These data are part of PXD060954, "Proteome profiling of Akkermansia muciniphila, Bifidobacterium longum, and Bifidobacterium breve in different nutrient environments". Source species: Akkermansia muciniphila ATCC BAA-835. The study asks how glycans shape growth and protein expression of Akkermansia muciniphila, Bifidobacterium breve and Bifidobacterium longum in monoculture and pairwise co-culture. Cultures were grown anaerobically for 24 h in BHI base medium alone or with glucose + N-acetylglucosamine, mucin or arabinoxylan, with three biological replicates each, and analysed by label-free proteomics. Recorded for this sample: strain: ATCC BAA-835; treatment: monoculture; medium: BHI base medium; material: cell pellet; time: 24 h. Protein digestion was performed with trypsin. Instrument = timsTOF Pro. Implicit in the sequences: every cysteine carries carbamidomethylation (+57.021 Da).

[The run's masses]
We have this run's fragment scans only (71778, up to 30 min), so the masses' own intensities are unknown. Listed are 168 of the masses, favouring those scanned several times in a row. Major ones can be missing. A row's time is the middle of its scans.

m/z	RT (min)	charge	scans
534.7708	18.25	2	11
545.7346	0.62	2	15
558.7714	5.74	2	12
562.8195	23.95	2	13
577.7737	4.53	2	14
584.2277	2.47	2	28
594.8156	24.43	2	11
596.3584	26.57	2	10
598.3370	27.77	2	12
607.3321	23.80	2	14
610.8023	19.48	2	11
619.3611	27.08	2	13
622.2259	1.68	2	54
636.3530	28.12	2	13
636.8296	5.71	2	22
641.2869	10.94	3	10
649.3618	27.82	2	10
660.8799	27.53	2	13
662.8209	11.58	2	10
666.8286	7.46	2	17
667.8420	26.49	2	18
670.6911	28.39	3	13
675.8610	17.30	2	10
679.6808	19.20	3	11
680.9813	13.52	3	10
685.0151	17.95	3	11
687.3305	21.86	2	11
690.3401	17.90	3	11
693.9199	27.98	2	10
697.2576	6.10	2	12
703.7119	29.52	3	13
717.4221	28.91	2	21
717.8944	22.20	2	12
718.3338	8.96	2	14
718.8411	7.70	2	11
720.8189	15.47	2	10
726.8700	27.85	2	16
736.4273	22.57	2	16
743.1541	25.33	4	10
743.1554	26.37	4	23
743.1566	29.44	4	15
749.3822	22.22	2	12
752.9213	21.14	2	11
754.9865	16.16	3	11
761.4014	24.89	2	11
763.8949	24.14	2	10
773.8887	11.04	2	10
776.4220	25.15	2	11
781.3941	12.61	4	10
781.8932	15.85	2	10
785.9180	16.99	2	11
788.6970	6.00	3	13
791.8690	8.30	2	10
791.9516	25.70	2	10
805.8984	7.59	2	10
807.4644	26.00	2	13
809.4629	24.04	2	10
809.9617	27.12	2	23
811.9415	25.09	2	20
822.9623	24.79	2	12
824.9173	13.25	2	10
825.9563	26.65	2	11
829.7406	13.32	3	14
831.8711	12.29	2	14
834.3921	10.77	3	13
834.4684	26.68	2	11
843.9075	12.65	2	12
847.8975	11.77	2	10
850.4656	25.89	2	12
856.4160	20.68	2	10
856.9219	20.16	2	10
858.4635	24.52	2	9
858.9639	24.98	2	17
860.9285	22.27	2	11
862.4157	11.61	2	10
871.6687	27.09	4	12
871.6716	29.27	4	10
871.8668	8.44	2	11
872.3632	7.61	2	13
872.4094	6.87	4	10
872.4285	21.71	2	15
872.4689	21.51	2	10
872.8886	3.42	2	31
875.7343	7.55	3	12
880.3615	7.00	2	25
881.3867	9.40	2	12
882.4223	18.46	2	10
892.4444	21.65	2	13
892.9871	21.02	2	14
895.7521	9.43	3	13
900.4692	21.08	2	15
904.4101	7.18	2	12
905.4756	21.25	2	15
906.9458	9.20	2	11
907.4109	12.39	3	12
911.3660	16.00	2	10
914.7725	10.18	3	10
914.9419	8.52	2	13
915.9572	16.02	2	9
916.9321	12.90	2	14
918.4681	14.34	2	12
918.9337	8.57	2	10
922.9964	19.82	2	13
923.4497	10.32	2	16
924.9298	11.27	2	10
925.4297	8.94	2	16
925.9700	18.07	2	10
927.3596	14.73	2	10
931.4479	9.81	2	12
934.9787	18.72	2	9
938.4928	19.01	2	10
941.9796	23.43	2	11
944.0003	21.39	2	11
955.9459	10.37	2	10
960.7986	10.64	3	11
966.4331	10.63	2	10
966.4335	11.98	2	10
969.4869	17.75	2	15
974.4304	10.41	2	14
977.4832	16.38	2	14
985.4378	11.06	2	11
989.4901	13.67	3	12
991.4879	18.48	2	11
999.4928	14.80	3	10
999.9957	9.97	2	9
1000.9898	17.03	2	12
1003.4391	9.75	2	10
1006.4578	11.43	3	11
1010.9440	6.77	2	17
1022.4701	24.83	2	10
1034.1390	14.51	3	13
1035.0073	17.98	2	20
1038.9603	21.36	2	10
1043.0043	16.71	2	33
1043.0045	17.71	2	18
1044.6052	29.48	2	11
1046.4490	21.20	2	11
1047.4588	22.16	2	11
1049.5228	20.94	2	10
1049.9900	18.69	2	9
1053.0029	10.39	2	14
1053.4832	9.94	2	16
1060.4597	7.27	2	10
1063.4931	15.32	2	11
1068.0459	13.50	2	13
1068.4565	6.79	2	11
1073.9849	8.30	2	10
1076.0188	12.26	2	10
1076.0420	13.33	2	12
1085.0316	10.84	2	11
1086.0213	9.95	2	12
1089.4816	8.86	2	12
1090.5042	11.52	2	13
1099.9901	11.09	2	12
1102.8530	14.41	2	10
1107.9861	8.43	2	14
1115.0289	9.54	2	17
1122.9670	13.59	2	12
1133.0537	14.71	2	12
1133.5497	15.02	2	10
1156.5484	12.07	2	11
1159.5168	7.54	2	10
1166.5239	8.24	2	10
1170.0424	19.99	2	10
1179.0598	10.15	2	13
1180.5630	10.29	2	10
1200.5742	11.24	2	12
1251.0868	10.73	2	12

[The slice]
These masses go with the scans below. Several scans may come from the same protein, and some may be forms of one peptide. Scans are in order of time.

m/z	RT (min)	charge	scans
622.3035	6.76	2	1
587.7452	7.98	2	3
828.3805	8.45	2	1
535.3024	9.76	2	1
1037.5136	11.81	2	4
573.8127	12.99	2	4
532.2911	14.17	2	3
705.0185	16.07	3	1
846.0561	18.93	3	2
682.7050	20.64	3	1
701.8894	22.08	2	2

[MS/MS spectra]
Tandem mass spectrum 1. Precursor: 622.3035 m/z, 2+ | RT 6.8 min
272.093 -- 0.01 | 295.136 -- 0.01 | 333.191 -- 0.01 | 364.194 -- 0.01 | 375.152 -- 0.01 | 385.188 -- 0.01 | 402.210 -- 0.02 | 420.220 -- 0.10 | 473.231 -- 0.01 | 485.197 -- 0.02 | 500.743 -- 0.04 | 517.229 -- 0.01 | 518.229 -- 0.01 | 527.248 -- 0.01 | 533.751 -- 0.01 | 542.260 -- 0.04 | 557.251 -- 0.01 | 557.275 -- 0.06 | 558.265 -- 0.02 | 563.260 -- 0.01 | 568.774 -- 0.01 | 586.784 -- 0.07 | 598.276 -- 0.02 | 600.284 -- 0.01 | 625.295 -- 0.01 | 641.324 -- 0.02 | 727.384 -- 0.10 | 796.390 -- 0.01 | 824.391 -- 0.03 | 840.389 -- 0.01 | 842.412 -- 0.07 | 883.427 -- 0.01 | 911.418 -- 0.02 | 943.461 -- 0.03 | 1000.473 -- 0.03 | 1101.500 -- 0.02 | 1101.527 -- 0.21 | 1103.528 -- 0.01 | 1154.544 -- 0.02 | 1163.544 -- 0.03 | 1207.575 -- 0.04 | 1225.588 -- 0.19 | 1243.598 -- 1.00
Best hit: AATGTDGLHSASR, almost certain, 99%
Peaks accounted for: 1243.598 is precursor | 1101.527 is y11 | 727.384 is y7 | 420.220 is y4 | 586.784 is y12^2+ | 842.412 is y8 | 557.275 is y5 | 500.743 is y10^2+ | 542.260 is y11-18^2+ | 824.391 is b9 | 943.461 is y9 | 1000.473 is y10 | 911.418 is b10 | 1154.544 is y12-18 | 402.210 is y4-18 | 333.191 is y3 | 375.152 is TGTD internal | 517.229 is b6 | 883.427 is a10 | 364.194 is y7^2+ | 796.390 is a9

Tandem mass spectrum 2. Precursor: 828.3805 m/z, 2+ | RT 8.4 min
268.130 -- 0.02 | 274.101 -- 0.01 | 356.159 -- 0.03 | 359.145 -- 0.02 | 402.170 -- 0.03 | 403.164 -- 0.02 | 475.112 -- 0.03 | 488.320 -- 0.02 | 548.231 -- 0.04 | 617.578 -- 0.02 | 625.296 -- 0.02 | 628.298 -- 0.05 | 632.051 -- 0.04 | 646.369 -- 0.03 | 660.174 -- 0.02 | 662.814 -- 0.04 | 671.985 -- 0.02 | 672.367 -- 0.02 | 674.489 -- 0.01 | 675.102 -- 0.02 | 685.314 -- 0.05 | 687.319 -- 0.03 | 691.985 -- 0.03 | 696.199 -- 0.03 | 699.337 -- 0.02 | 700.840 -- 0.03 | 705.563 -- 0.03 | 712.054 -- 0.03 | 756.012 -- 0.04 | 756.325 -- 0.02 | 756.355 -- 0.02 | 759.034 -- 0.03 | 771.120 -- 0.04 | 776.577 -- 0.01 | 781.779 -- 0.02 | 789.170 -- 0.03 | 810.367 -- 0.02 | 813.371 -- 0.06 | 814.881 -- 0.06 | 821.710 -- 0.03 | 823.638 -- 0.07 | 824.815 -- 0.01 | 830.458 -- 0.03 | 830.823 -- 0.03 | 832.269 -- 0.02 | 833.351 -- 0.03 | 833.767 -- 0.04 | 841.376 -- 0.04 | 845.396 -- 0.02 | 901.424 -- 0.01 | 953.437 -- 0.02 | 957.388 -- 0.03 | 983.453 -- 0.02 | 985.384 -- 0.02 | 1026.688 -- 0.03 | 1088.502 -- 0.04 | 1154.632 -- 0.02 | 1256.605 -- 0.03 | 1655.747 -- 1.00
Best hit: unknown

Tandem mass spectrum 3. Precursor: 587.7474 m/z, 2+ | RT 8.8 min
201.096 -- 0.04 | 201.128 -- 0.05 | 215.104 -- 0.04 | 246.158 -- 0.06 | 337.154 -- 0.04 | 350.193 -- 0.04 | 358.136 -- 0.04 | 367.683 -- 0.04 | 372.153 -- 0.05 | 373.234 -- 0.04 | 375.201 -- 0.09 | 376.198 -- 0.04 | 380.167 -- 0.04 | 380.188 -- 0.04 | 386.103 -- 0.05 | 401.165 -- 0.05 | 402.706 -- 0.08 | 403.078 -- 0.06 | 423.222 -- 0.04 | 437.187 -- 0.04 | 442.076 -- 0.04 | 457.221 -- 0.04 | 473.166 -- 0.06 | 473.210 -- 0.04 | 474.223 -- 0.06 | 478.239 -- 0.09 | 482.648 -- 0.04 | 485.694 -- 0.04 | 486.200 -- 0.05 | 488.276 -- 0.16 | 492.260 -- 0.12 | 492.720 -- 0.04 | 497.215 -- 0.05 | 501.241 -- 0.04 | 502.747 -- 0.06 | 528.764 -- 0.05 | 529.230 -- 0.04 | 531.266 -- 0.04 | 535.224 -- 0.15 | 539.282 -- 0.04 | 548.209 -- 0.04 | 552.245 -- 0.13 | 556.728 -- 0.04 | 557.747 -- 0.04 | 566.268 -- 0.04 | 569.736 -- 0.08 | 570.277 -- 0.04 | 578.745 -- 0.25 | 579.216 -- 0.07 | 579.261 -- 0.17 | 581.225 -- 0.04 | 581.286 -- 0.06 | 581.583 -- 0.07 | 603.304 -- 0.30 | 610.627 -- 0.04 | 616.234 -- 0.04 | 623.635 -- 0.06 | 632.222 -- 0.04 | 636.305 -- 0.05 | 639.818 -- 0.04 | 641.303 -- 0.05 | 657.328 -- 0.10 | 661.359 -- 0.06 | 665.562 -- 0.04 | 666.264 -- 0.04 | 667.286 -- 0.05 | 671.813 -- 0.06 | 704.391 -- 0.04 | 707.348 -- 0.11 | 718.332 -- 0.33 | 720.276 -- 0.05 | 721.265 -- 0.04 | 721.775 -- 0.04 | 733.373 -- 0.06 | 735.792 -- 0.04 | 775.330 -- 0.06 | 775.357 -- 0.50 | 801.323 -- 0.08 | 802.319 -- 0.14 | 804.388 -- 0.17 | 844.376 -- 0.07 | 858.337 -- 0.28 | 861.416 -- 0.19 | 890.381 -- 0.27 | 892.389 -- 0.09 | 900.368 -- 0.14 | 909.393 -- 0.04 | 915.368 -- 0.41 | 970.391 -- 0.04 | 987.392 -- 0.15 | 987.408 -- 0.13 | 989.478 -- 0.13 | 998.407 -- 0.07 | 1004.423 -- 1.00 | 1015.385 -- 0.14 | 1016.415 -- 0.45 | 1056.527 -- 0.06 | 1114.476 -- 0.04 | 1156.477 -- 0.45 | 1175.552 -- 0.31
Best hit: SATGGCYEAMK, almost certain, 99%
Peaks accounted for: 1016.415 is y9 | 915.368 is y8 | 858.337 is y7 | 578.745 is precursor-18^2+ | 535.224 is y10-18^2+ | 478.239 is y4 | 801.323 is y6 | 998.407 is y9-18 | 641.303 is y5 | 401.165 is y6^2+

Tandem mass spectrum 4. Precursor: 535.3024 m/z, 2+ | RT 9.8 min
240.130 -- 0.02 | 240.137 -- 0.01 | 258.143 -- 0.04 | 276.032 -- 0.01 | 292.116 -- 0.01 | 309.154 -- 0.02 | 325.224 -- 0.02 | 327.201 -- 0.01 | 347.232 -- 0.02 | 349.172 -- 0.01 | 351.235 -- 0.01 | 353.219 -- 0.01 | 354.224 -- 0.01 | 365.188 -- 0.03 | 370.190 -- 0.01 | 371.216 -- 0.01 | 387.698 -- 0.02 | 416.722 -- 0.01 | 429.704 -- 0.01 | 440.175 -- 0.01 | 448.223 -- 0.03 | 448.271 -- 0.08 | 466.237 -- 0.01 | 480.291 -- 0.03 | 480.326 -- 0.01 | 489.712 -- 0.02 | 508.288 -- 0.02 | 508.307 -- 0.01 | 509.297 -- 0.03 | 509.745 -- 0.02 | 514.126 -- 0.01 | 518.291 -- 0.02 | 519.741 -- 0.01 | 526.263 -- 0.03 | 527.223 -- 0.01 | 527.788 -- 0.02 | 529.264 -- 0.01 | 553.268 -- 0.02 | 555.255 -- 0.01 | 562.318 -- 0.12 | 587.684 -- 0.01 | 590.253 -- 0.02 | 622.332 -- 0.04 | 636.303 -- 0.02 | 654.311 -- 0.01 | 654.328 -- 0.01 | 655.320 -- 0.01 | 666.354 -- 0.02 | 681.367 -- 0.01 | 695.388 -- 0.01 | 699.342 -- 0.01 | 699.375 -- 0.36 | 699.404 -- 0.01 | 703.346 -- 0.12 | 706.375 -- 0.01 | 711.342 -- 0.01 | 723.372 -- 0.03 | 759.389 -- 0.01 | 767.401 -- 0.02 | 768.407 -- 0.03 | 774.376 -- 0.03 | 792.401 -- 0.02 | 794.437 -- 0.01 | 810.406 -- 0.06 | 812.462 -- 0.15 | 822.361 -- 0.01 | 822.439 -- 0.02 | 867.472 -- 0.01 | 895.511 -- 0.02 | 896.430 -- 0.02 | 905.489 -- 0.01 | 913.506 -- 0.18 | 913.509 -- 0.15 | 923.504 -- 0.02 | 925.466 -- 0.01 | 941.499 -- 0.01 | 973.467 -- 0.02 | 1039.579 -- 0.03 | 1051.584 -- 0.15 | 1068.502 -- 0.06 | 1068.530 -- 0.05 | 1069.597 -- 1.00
Best hit: GVTLHNTSLK, almost certain, 99%
Peaks accounted for: 1069.597 is precursor | 699.375 is y6 | 913.509 is y8 | 812.462 is y7 | 562.318 is y5 | 448.271 is y4 | 810.406 is b8 | 258.143 is b3 | 622.332 is b6 | 480.291 is a5 | 723.372 is b7 | 347.232 is y3 | 895.511 is y8-18 | 508.288 is b5 | 792.401 is b8-18 | 923.504 is b9 | 905.489 is b9-18 | 466.237 is TLHN internal | 681.367 is y6-18 | 353.219 is b4-18 | 794.437 is y7-18 | 240.137 is b3-18

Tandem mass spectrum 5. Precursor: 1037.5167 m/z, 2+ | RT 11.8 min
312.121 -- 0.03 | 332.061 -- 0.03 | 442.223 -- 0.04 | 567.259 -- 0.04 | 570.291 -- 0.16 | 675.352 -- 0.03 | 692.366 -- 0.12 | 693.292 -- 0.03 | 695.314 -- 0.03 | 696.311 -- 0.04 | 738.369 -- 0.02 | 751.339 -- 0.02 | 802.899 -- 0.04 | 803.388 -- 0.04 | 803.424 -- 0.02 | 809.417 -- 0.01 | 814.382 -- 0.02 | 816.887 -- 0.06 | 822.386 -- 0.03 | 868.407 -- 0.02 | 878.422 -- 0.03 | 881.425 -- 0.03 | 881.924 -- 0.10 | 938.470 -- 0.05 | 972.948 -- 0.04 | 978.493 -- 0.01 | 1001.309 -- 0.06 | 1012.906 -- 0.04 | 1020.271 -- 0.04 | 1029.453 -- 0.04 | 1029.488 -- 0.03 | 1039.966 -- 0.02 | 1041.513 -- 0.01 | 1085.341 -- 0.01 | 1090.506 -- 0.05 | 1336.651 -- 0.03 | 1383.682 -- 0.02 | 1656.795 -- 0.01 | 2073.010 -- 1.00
Best hit: EAIQQPAASSNVGEPEPPPR, highly likely, 90%
Peaks accounted for: 570.291 is b5 | 692.366 is y6 | 816.887 is y16^2+ | 442.223 is b4 | 803.388 is y7-18 | 1336.651 is y13 | 675.352 is y6-17 | 878.422 is y8 | 738.369 is b7 | 809.417 is b8

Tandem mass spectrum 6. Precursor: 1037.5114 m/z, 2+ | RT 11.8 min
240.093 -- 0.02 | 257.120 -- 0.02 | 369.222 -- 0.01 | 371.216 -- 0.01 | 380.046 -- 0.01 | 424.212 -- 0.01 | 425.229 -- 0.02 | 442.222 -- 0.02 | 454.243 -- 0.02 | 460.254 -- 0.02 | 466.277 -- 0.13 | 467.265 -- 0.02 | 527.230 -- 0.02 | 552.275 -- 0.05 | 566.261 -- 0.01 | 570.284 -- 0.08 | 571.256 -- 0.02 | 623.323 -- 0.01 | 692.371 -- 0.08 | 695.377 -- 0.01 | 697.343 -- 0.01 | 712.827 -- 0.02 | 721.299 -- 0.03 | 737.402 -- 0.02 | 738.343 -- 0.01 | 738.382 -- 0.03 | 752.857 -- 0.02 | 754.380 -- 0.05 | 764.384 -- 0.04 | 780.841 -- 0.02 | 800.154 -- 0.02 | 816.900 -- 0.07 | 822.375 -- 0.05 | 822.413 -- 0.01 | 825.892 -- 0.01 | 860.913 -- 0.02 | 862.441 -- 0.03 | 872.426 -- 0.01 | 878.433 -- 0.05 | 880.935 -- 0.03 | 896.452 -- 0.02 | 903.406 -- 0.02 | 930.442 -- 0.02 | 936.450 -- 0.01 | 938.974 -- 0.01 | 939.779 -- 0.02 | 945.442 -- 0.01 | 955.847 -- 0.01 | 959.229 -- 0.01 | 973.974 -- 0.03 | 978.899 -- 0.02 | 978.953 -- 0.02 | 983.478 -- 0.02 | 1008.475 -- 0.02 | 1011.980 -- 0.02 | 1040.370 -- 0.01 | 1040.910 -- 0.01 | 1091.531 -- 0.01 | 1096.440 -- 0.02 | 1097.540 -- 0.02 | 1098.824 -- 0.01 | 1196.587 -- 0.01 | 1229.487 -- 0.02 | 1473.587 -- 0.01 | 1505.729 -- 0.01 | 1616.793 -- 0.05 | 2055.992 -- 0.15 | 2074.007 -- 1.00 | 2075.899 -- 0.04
The same precursor as scan 5 and at about the same time. Shared peaks include scan 5's b4, b5, b7, y6, y8 and y16^2+.
Best hit: EAIQQPAASSNVGEPEPPPR, almost certain, 99%
Peaks accounted for: 2074.007 is precursor | 466.277 is y4 | 570.284 is b5 | 692.371 is y6 | 816.900 is y16^2+ | 878.433 is y8 | 552.275 is b5-18 | 880.935 is y17^2+ | 738.382 is b7 | 983.478 is b10 | 896.452 is b9 | 442.222 is b4 | 1097.540 is b11 | 424.212 is b4-18 | 1091.531 is y10 | 1196.587 is b12 | 369.222 is y3 | 872.426 is y17-17^2+

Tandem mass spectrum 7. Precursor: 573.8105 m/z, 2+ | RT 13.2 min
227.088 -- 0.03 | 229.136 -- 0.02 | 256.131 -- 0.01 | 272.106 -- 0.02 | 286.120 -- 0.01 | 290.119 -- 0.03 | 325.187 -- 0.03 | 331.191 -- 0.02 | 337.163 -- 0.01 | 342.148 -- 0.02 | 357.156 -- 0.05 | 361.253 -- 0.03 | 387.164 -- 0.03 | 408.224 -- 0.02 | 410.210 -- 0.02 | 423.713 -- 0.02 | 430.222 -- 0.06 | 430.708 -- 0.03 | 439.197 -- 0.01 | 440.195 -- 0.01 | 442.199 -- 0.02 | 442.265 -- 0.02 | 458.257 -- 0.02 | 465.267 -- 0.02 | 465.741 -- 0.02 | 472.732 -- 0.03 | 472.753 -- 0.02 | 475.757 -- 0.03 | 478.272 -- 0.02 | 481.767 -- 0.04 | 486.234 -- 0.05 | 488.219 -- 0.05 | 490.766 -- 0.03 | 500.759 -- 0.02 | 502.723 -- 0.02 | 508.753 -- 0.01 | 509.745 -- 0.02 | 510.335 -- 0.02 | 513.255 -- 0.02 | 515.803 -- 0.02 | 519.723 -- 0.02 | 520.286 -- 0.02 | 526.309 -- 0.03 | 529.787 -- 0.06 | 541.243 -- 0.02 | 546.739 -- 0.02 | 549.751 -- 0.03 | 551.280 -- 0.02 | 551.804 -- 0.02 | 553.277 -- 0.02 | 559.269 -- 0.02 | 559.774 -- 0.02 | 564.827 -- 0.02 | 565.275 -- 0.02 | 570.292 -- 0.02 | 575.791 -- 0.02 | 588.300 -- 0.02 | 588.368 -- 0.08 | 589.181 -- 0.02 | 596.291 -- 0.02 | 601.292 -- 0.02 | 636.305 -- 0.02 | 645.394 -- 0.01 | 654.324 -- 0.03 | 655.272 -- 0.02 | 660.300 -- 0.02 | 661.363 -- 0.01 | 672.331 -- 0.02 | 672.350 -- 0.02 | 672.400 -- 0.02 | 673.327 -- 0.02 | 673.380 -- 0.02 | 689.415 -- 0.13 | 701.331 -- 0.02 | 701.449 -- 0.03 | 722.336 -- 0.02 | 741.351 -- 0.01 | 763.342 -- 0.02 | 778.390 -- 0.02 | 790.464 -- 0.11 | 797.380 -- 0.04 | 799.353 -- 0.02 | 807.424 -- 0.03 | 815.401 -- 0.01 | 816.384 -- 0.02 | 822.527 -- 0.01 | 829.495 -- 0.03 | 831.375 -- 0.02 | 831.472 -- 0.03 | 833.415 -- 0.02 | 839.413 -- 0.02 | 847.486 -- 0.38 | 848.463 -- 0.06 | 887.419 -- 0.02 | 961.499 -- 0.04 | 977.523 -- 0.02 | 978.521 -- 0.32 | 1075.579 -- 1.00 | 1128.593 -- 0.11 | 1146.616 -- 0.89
Best hit: APMGTTINTIK, almost certain, 99%
Peaks accounted for: 1075.579 is y10 | 1146.616 is precursor | 847.486 is y8 | 978.521 is y9 | 689.415 is y6 | 790.464 is y7 | 588.368 is y5 | 529.787 is y10-17^2+ | 357.156 is b4 | 961.499 is y9-17 | 654.324 is b7-18 | 541.243 is b6-18 | 887.419 is b9 | 672.331 is b7 | 458.257 is y4-17 | 442.265 is INTI internal | 672.400 is y6-17 | 440.195 is b5-18 | 286.120 is PMG internal

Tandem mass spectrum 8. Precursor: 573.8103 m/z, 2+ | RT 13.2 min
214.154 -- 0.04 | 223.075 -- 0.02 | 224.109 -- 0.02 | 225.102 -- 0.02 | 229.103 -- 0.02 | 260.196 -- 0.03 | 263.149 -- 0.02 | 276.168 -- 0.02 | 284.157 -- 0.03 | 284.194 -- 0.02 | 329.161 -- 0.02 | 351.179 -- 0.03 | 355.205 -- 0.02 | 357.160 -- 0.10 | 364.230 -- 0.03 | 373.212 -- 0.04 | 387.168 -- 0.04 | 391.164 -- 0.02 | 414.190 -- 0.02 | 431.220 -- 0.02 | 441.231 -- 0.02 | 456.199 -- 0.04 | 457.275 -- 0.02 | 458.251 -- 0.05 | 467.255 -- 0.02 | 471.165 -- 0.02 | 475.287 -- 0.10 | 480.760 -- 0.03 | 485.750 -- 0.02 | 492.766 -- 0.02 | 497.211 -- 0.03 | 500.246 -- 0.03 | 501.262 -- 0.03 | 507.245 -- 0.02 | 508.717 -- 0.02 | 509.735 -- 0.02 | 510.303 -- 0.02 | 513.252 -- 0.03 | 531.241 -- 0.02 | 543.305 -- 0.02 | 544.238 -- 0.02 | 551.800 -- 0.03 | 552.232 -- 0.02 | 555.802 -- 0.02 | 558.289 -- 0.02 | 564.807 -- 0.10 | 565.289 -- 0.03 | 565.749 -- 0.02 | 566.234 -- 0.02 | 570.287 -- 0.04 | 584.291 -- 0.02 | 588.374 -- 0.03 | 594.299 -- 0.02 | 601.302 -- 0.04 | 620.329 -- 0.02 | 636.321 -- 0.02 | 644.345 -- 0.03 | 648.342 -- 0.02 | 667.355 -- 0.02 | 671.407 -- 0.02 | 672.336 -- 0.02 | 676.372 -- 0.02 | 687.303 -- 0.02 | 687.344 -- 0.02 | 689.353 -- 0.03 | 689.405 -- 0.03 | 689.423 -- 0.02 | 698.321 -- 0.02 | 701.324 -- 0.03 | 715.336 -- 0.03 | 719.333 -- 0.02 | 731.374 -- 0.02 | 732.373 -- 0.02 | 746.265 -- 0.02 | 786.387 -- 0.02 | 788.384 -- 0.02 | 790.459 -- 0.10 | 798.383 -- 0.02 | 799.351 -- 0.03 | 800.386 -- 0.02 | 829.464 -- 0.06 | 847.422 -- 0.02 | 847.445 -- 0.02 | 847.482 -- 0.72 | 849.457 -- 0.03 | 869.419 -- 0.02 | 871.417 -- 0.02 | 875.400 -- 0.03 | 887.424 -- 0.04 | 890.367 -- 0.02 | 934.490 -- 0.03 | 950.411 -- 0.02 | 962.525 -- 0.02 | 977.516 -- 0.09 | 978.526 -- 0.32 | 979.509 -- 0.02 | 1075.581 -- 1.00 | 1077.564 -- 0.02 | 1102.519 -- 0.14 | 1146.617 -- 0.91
The same precursor as scan 7 and at about the same time. Shared peaks include scan 7's b7, b9, y5, y6, y7, y8, y9 and y10.
Best hit: APMGTTINTIK, almost certain, 99%
Peaks accounted for: 1075.581 is y10 | 1146.617 is precursor | 847.482 is y8 | 978.526 is y9 | 790.459 is y7 | 564.807 is precursor-18^2+ | 357.160 is b4 | 475.287 is y4 | 829.464 is y8-18 | 601.302 is PMGTTI internal | 887.424 is b9 | 387.168 is PMGT internal | 260.196 is y2 | 644.345 is a7 | 480.760 is y9-18^2+ | 565.289 is precursor-17^2+ | 588.374 is y5 | 672.336 is b7 | 689.423 is y6 | 786.387 is b8 | 457.275 is y4-18 | 391.164 is MGTT internal | 869.419 is b9-18 | 329.161 is a4 | 671.407 is y6-18

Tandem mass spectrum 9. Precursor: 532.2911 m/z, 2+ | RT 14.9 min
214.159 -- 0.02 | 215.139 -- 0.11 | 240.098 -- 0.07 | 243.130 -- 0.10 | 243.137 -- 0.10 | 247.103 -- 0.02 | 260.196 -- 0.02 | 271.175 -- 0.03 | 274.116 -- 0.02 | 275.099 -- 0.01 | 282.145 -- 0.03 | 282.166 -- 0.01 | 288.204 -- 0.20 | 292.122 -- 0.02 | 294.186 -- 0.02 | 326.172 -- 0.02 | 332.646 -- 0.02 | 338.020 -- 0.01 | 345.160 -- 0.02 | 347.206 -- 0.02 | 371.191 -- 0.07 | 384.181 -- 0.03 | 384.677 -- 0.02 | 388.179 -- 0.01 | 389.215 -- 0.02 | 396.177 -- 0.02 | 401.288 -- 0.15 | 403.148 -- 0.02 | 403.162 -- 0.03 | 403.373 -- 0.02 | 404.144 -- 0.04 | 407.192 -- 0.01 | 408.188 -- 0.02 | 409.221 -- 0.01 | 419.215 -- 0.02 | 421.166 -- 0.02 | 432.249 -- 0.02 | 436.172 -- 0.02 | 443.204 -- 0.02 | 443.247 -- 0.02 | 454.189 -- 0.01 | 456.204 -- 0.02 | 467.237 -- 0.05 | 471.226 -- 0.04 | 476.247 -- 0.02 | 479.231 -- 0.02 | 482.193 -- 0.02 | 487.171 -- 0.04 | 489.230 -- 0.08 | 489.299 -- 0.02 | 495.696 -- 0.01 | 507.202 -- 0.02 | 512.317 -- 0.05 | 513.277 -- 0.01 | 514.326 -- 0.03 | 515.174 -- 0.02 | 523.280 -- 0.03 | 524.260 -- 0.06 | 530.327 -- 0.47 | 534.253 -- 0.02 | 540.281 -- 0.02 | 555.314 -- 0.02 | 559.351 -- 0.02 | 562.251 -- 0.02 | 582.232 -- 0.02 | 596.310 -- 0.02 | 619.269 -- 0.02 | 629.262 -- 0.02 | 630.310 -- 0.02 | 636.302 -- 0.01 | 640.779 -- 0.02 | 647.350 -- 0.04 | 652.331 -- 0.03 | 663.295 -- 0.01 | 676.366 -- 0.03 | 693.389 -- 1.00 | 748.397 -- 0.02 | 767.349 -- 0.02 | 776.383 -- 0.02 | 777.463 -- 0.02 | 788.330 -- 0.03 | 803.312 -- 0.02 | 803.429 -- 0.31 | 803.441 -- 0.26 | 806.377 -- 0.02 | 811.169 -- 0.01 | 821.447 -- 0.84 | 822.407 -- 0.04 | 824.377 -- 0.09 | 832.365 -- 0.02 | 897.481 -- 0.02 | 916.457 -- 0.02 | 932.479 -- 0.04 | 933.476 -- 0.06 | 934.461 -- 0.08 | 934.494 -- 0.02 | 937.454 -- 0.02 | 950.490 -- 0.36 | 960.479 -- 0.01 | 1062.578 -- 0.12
Best hit: LEQYEIIR, almost certain, 99%
Peaks accounted for: 693.389 is y5 | 821.447 is y6 | 530.327 is y4 | 950.490 is y7 | 803.441 is y6-18 | 288.204 is y2 | 401.288 is y3 | 215.139 is a2 | 243.130 is EI internal | 371.191 is b3 | 467.237 is y7-17^2+ | 512.317 is y4-18 | 932.479 is y7-18 | 271.175 is y2-17 | 523.280 is precursor-18^2+ | 676.366 is y5-17 | 776.383 is b6 | 534.253 is b4 | 663.295 is b5

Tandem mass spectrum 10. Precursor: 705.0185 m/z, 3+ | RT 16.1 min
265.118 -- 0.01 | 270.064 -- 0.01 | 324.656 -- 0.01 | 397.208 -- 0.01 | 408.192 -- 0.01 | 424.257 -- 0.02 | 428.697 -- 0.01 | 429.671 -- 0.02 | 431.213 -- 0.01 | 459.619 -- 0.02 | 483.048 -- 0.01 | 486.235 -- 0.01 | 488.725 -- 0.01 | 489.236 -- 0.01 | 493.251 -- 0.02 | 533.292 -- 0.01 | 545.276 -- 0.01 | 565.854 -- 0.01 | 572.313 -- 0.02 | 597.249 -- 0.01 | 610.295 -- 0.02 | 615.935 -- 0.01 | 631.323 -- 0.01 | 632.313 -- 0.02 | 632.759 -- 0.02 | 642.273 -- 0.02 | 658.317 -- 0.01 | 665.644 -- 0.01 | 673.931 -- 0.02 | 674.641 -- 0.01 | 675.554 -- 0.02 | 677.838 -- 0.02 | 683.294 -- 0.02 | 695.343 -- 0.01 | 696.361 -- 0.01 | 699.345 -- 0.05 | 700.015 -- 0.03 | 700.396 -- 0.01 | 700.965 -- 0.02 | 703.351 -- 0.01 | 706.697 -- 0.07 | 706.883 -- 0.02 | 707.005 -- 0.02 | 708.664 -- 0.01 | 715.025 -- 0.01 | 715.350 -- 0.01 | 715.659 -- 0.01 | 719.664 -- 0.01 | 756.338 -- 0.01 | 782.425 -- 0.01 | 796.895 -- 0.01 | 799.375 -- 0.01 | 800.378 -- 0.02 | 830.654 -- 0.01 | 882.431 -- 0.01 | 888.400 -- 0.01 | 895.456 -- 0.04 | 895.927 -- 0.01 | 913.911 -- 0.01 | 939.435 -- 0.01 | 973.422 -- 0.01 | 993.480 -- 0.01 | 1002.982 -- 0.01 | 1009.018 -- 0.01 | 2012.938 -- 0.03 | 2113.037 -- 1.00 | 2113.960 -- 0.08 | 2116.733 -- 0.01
Best hit: IRPNNEHDLENYTWALK, more likely than not, 65% / something else, less likely, 35%
Peaks accounted for: 699.345 is precursor-17^3+ | 895.456 is y7 | 488.725 is b8^2+ | 431.213 is b7^2+ | 913.911 is y15-17^2+ | 695.343 is y11^2+ | 545.276 is b9^2+

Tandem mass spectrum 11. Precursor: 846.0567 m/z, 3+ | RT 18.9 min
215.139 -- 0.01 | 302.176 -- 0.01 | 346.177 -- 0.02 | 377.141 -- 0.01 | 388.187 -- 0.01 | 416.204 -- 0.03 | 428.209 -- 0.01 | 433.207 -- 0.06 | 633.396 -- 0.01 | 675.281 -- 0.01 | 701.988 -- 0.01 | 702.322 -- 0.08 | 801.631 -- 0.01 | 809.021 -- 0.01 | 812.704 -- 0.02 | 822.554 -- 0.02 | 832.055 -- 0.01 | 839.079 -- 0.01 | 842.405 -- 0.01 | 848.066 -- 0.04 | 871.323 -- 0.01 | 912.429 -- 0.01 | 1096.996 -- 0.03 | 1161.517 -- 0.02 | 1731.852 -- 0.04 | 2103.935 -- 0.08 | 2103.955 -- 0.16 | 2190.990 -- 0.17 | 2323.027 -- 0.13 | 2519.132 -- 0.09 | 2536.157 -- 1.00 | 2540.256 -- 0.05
Best hit: TLMSPDCPGGSRPEEGVEWLYR, about even, 60% / something else, about even, 40%
Peaks accounted for: 2536.157 is precursor | 2190.990 is y19 | 2103.955 is y18 | 433.207 is b4 | 1731.852 is y15 | 346.177 is b3 | 1161.517 is y20^2+ | 215.139 is b2

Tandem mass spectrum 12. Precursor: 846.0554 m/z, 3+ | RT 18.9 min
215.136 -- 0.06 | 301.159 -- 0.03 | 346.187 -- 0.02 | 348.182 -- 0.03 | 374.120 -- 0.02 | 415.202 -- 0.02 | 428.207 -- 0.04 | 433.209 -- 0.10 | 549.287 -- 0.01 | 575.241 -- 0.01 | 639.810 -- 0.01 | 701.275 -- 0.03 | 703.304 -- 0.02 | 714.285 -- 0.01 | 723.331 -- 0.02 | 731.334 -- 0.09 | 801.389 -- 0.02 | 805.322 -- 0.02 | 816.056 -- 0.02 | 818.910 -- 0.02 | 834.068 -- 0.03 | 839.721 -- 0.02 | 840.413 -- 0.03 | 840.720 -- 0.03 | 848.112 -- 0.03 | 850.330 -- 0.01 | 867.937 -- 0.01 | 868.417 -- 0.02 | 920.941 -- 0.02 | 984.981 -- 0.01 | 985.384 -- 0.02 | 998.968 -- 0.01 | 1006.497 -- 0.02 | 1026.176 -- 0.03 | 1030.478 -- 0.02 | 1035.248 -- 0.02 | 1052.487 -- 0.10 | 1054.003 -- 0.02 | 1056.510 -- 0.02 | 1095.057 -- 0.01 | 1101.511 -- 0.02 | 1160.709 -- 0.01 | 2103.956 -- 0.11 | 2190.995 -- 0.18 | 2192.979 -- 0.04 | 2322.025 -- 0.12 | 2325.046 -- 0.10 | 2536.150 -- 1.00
Best hit: TLMSPDCPGGSRPEEGVEWLYR, about even, 60% / something else, about even, 40%
Peaks accounted for: 2536.150 is precursor | 2190.995 is y19 | 2322.025 is y20 | 2103.956 is y18 | 1052.487 is y18^2+ | 433.209 is b4 | 215.136 is b2 | 301.159 is GSR internal | 805.322 is b7 | 415.202 is b4-18

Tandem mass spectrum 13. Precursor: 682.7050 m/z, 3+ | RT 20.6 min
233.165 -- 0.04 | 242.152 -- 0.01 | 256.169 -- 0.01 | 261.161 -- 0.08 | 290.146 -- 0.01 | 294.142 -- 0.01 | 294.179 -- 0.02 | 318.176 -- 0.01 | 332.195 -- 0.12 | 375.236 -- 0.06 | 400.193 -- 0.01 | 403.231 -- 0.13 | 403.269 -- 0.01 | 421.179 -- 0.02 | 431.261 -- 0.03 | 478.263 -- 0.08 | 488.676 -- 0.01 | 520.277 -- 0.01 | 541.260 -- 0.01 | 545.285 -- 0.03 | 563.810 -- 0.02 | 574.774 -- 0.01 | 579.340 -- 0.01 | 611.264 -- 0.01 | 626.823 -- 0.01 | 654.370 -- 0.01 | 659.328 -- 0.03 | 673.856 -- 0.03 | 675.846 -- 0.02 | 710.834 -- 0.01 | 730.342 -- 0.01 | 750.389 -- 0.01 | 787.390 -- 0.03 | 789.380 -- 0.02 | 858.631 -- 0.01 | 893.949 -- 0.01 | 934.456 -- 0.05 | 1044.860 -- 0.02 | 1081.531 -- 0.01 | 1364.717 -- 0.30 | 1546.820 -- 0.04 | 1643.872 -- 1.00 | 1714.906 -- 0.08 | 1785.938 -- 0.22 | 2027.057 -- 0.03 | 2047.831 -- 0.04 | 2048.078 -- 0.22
Best hit: FIAAPPVPEPALLHDPAYK, highly likely, 90%
Peaks accounted for: 1643.872 is y15 | 1785.938 is y17 | 403.231 is b4 | 332.195 is b3 | 478.263 is y4 | 1714.906 is y16 | 261.161 is b2 | 375.236 is a4 | 233.165 is a2 | 1546.820 is y14 | 675.846 is y12^2+ | 294.179 is PPV internal | 421.179 is HDPA internal | 730.342 is y6 | 520.277 is PPVPE internal
Another precursor seems to contribute: IGLFFQNPEATK (2+), giving 431.261 is b4 | 659.328 is y6 | 787.390 is y7 | 934.456 is y8 | 1081.531 is y9

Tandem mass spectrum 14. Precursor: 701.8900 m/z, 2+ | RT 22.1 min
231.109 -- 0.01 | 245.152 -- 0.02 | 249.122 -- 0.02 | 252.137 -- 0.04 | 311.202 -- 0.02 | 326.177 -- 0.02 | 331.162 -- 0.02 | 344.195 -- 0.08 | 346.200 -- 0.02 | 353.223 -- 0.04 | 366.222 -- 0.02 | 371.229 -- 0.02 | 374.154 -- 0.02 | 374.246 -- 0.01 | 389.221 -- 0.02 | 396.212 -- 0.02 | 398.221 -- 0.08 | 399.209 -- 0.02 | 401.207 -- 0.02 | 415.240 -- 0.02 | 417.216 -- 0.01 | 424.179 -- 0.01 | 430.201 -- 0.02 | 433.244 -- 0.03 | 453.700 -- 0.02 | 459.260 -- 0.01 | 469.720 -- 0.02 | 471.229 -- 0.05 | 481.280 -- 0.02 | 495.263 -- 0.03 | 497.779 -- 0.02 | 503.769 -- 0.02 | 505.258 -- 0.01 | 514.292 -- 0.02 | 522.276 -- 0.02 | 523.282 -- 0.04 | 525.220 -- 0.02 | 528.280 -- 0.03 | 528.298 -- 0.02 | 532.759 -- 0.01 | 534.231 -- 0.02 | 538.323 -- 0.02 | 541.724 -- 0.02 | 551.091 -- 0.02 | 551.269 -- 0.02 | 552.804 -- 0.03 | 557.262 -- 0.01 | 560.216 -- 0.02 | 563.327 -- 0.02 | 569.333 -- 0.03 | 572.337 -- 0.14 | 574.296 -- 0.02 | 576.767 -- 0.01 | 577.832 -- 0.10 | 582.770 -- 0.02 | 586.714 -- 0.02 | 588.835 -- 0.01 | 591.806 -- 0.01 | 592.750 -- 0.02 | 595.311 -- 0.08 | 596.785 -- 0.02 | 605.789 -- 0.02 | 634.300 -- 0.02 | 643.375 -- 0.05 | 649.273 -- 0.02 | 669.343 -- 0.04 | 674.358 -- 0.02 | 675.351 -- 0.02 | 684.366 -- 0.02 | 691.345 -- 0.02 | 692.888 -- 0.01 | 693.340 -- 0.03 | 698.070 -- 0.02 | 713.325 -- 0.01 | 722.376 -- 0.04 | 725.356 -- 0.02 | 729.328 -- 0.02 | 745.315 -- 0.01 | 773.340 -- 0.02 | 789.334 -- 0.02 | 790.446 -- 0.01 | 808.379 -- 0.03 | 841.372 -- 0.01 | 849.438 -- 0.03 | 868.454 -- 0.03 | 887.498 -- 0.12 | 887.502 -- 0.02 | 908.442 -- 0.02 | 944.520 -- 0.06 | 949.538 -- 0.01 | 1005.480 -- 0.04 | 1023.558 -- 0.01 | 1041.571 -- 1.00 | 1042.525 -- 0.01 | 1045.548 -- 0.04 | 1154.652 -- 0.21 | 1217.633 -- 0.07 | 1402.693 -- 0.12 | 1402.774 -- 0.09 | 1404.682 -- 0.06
Best hit: FTIPGPFAPSQLK, almost certain, 99%
Peaks accounted for: 1041.571 is y10 | 1154.652 is y11 | 572.337 is y5 | 887.498 is y8 | 577.832 is y11^2+ | 1402.774 is precursor | 344.195 is b3-18 | 944.520 is y9 | 643.375 is y6 | 249.122 is b2 | 371.229 is y3-17 | 459.260 is b4 | 692.888 is precursor-18^2+ | 1023.558 is y10-18 | 231.109 is b2-18 | 790.446 is y7

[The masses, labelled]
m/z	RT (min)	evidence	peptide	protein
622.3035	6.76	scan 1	AATGTDGLHSASR	non-specific serine/threonine protein kinase (B2ULD6)
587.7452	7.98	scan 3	SATGGCYEAMK	non-specific serine/threonine protein kinase (B2ULD6)
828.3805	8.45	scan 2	unassigned	-
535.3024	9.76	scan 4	GVTLHNTSLK	non-specific serine/threonine protein kinase (B2ULD6)
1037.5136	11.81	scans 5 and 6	EAIQQPAASSNVGEPEPPPR	non-specific serine/threonine protein kinase (B2ULD6)
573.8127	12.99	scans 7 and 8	APMGTTINTIK	non-specific serine/threonine protein kinase (B2ULD6)
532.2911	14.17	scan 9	LEQYEIIR	non-specific serine/threonine protein kinase (B2ULD6)
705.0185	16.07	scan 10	IRPNNEHDLENYTWALK (uncertain)	non-specific serine/threonine protein kinase (B2ULD6), if the peptide is right
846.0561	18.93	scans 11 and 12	TLMSPDCPGGSRPEEGVEWLYR (uncertain)	non-specific serine/threonine protein kinase (B2ULD6), if the peptide is right
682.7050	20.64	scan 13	FIAAPPVPEPALLHDPAYK	non-specific serine/threonine protein kinase (B2ULD6)
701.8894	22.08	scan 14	FTIPGPFAPSQLK	non-specific serine/threonine protein kinase (B2ULD6)

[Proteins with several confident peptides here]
- Scans 1, 3, 4, 5, 6, 7, 8, 9, 13 and 14: 8 peptides of non-specific serine/threonine protein kinase (Amuc_0080, B2ULD6). These scans cover residues 70-77, 388-400, 440-470, 618-636, 706-716 and 824-846 of its 928 residues. Scans 10, 11 and 12 may belong here too.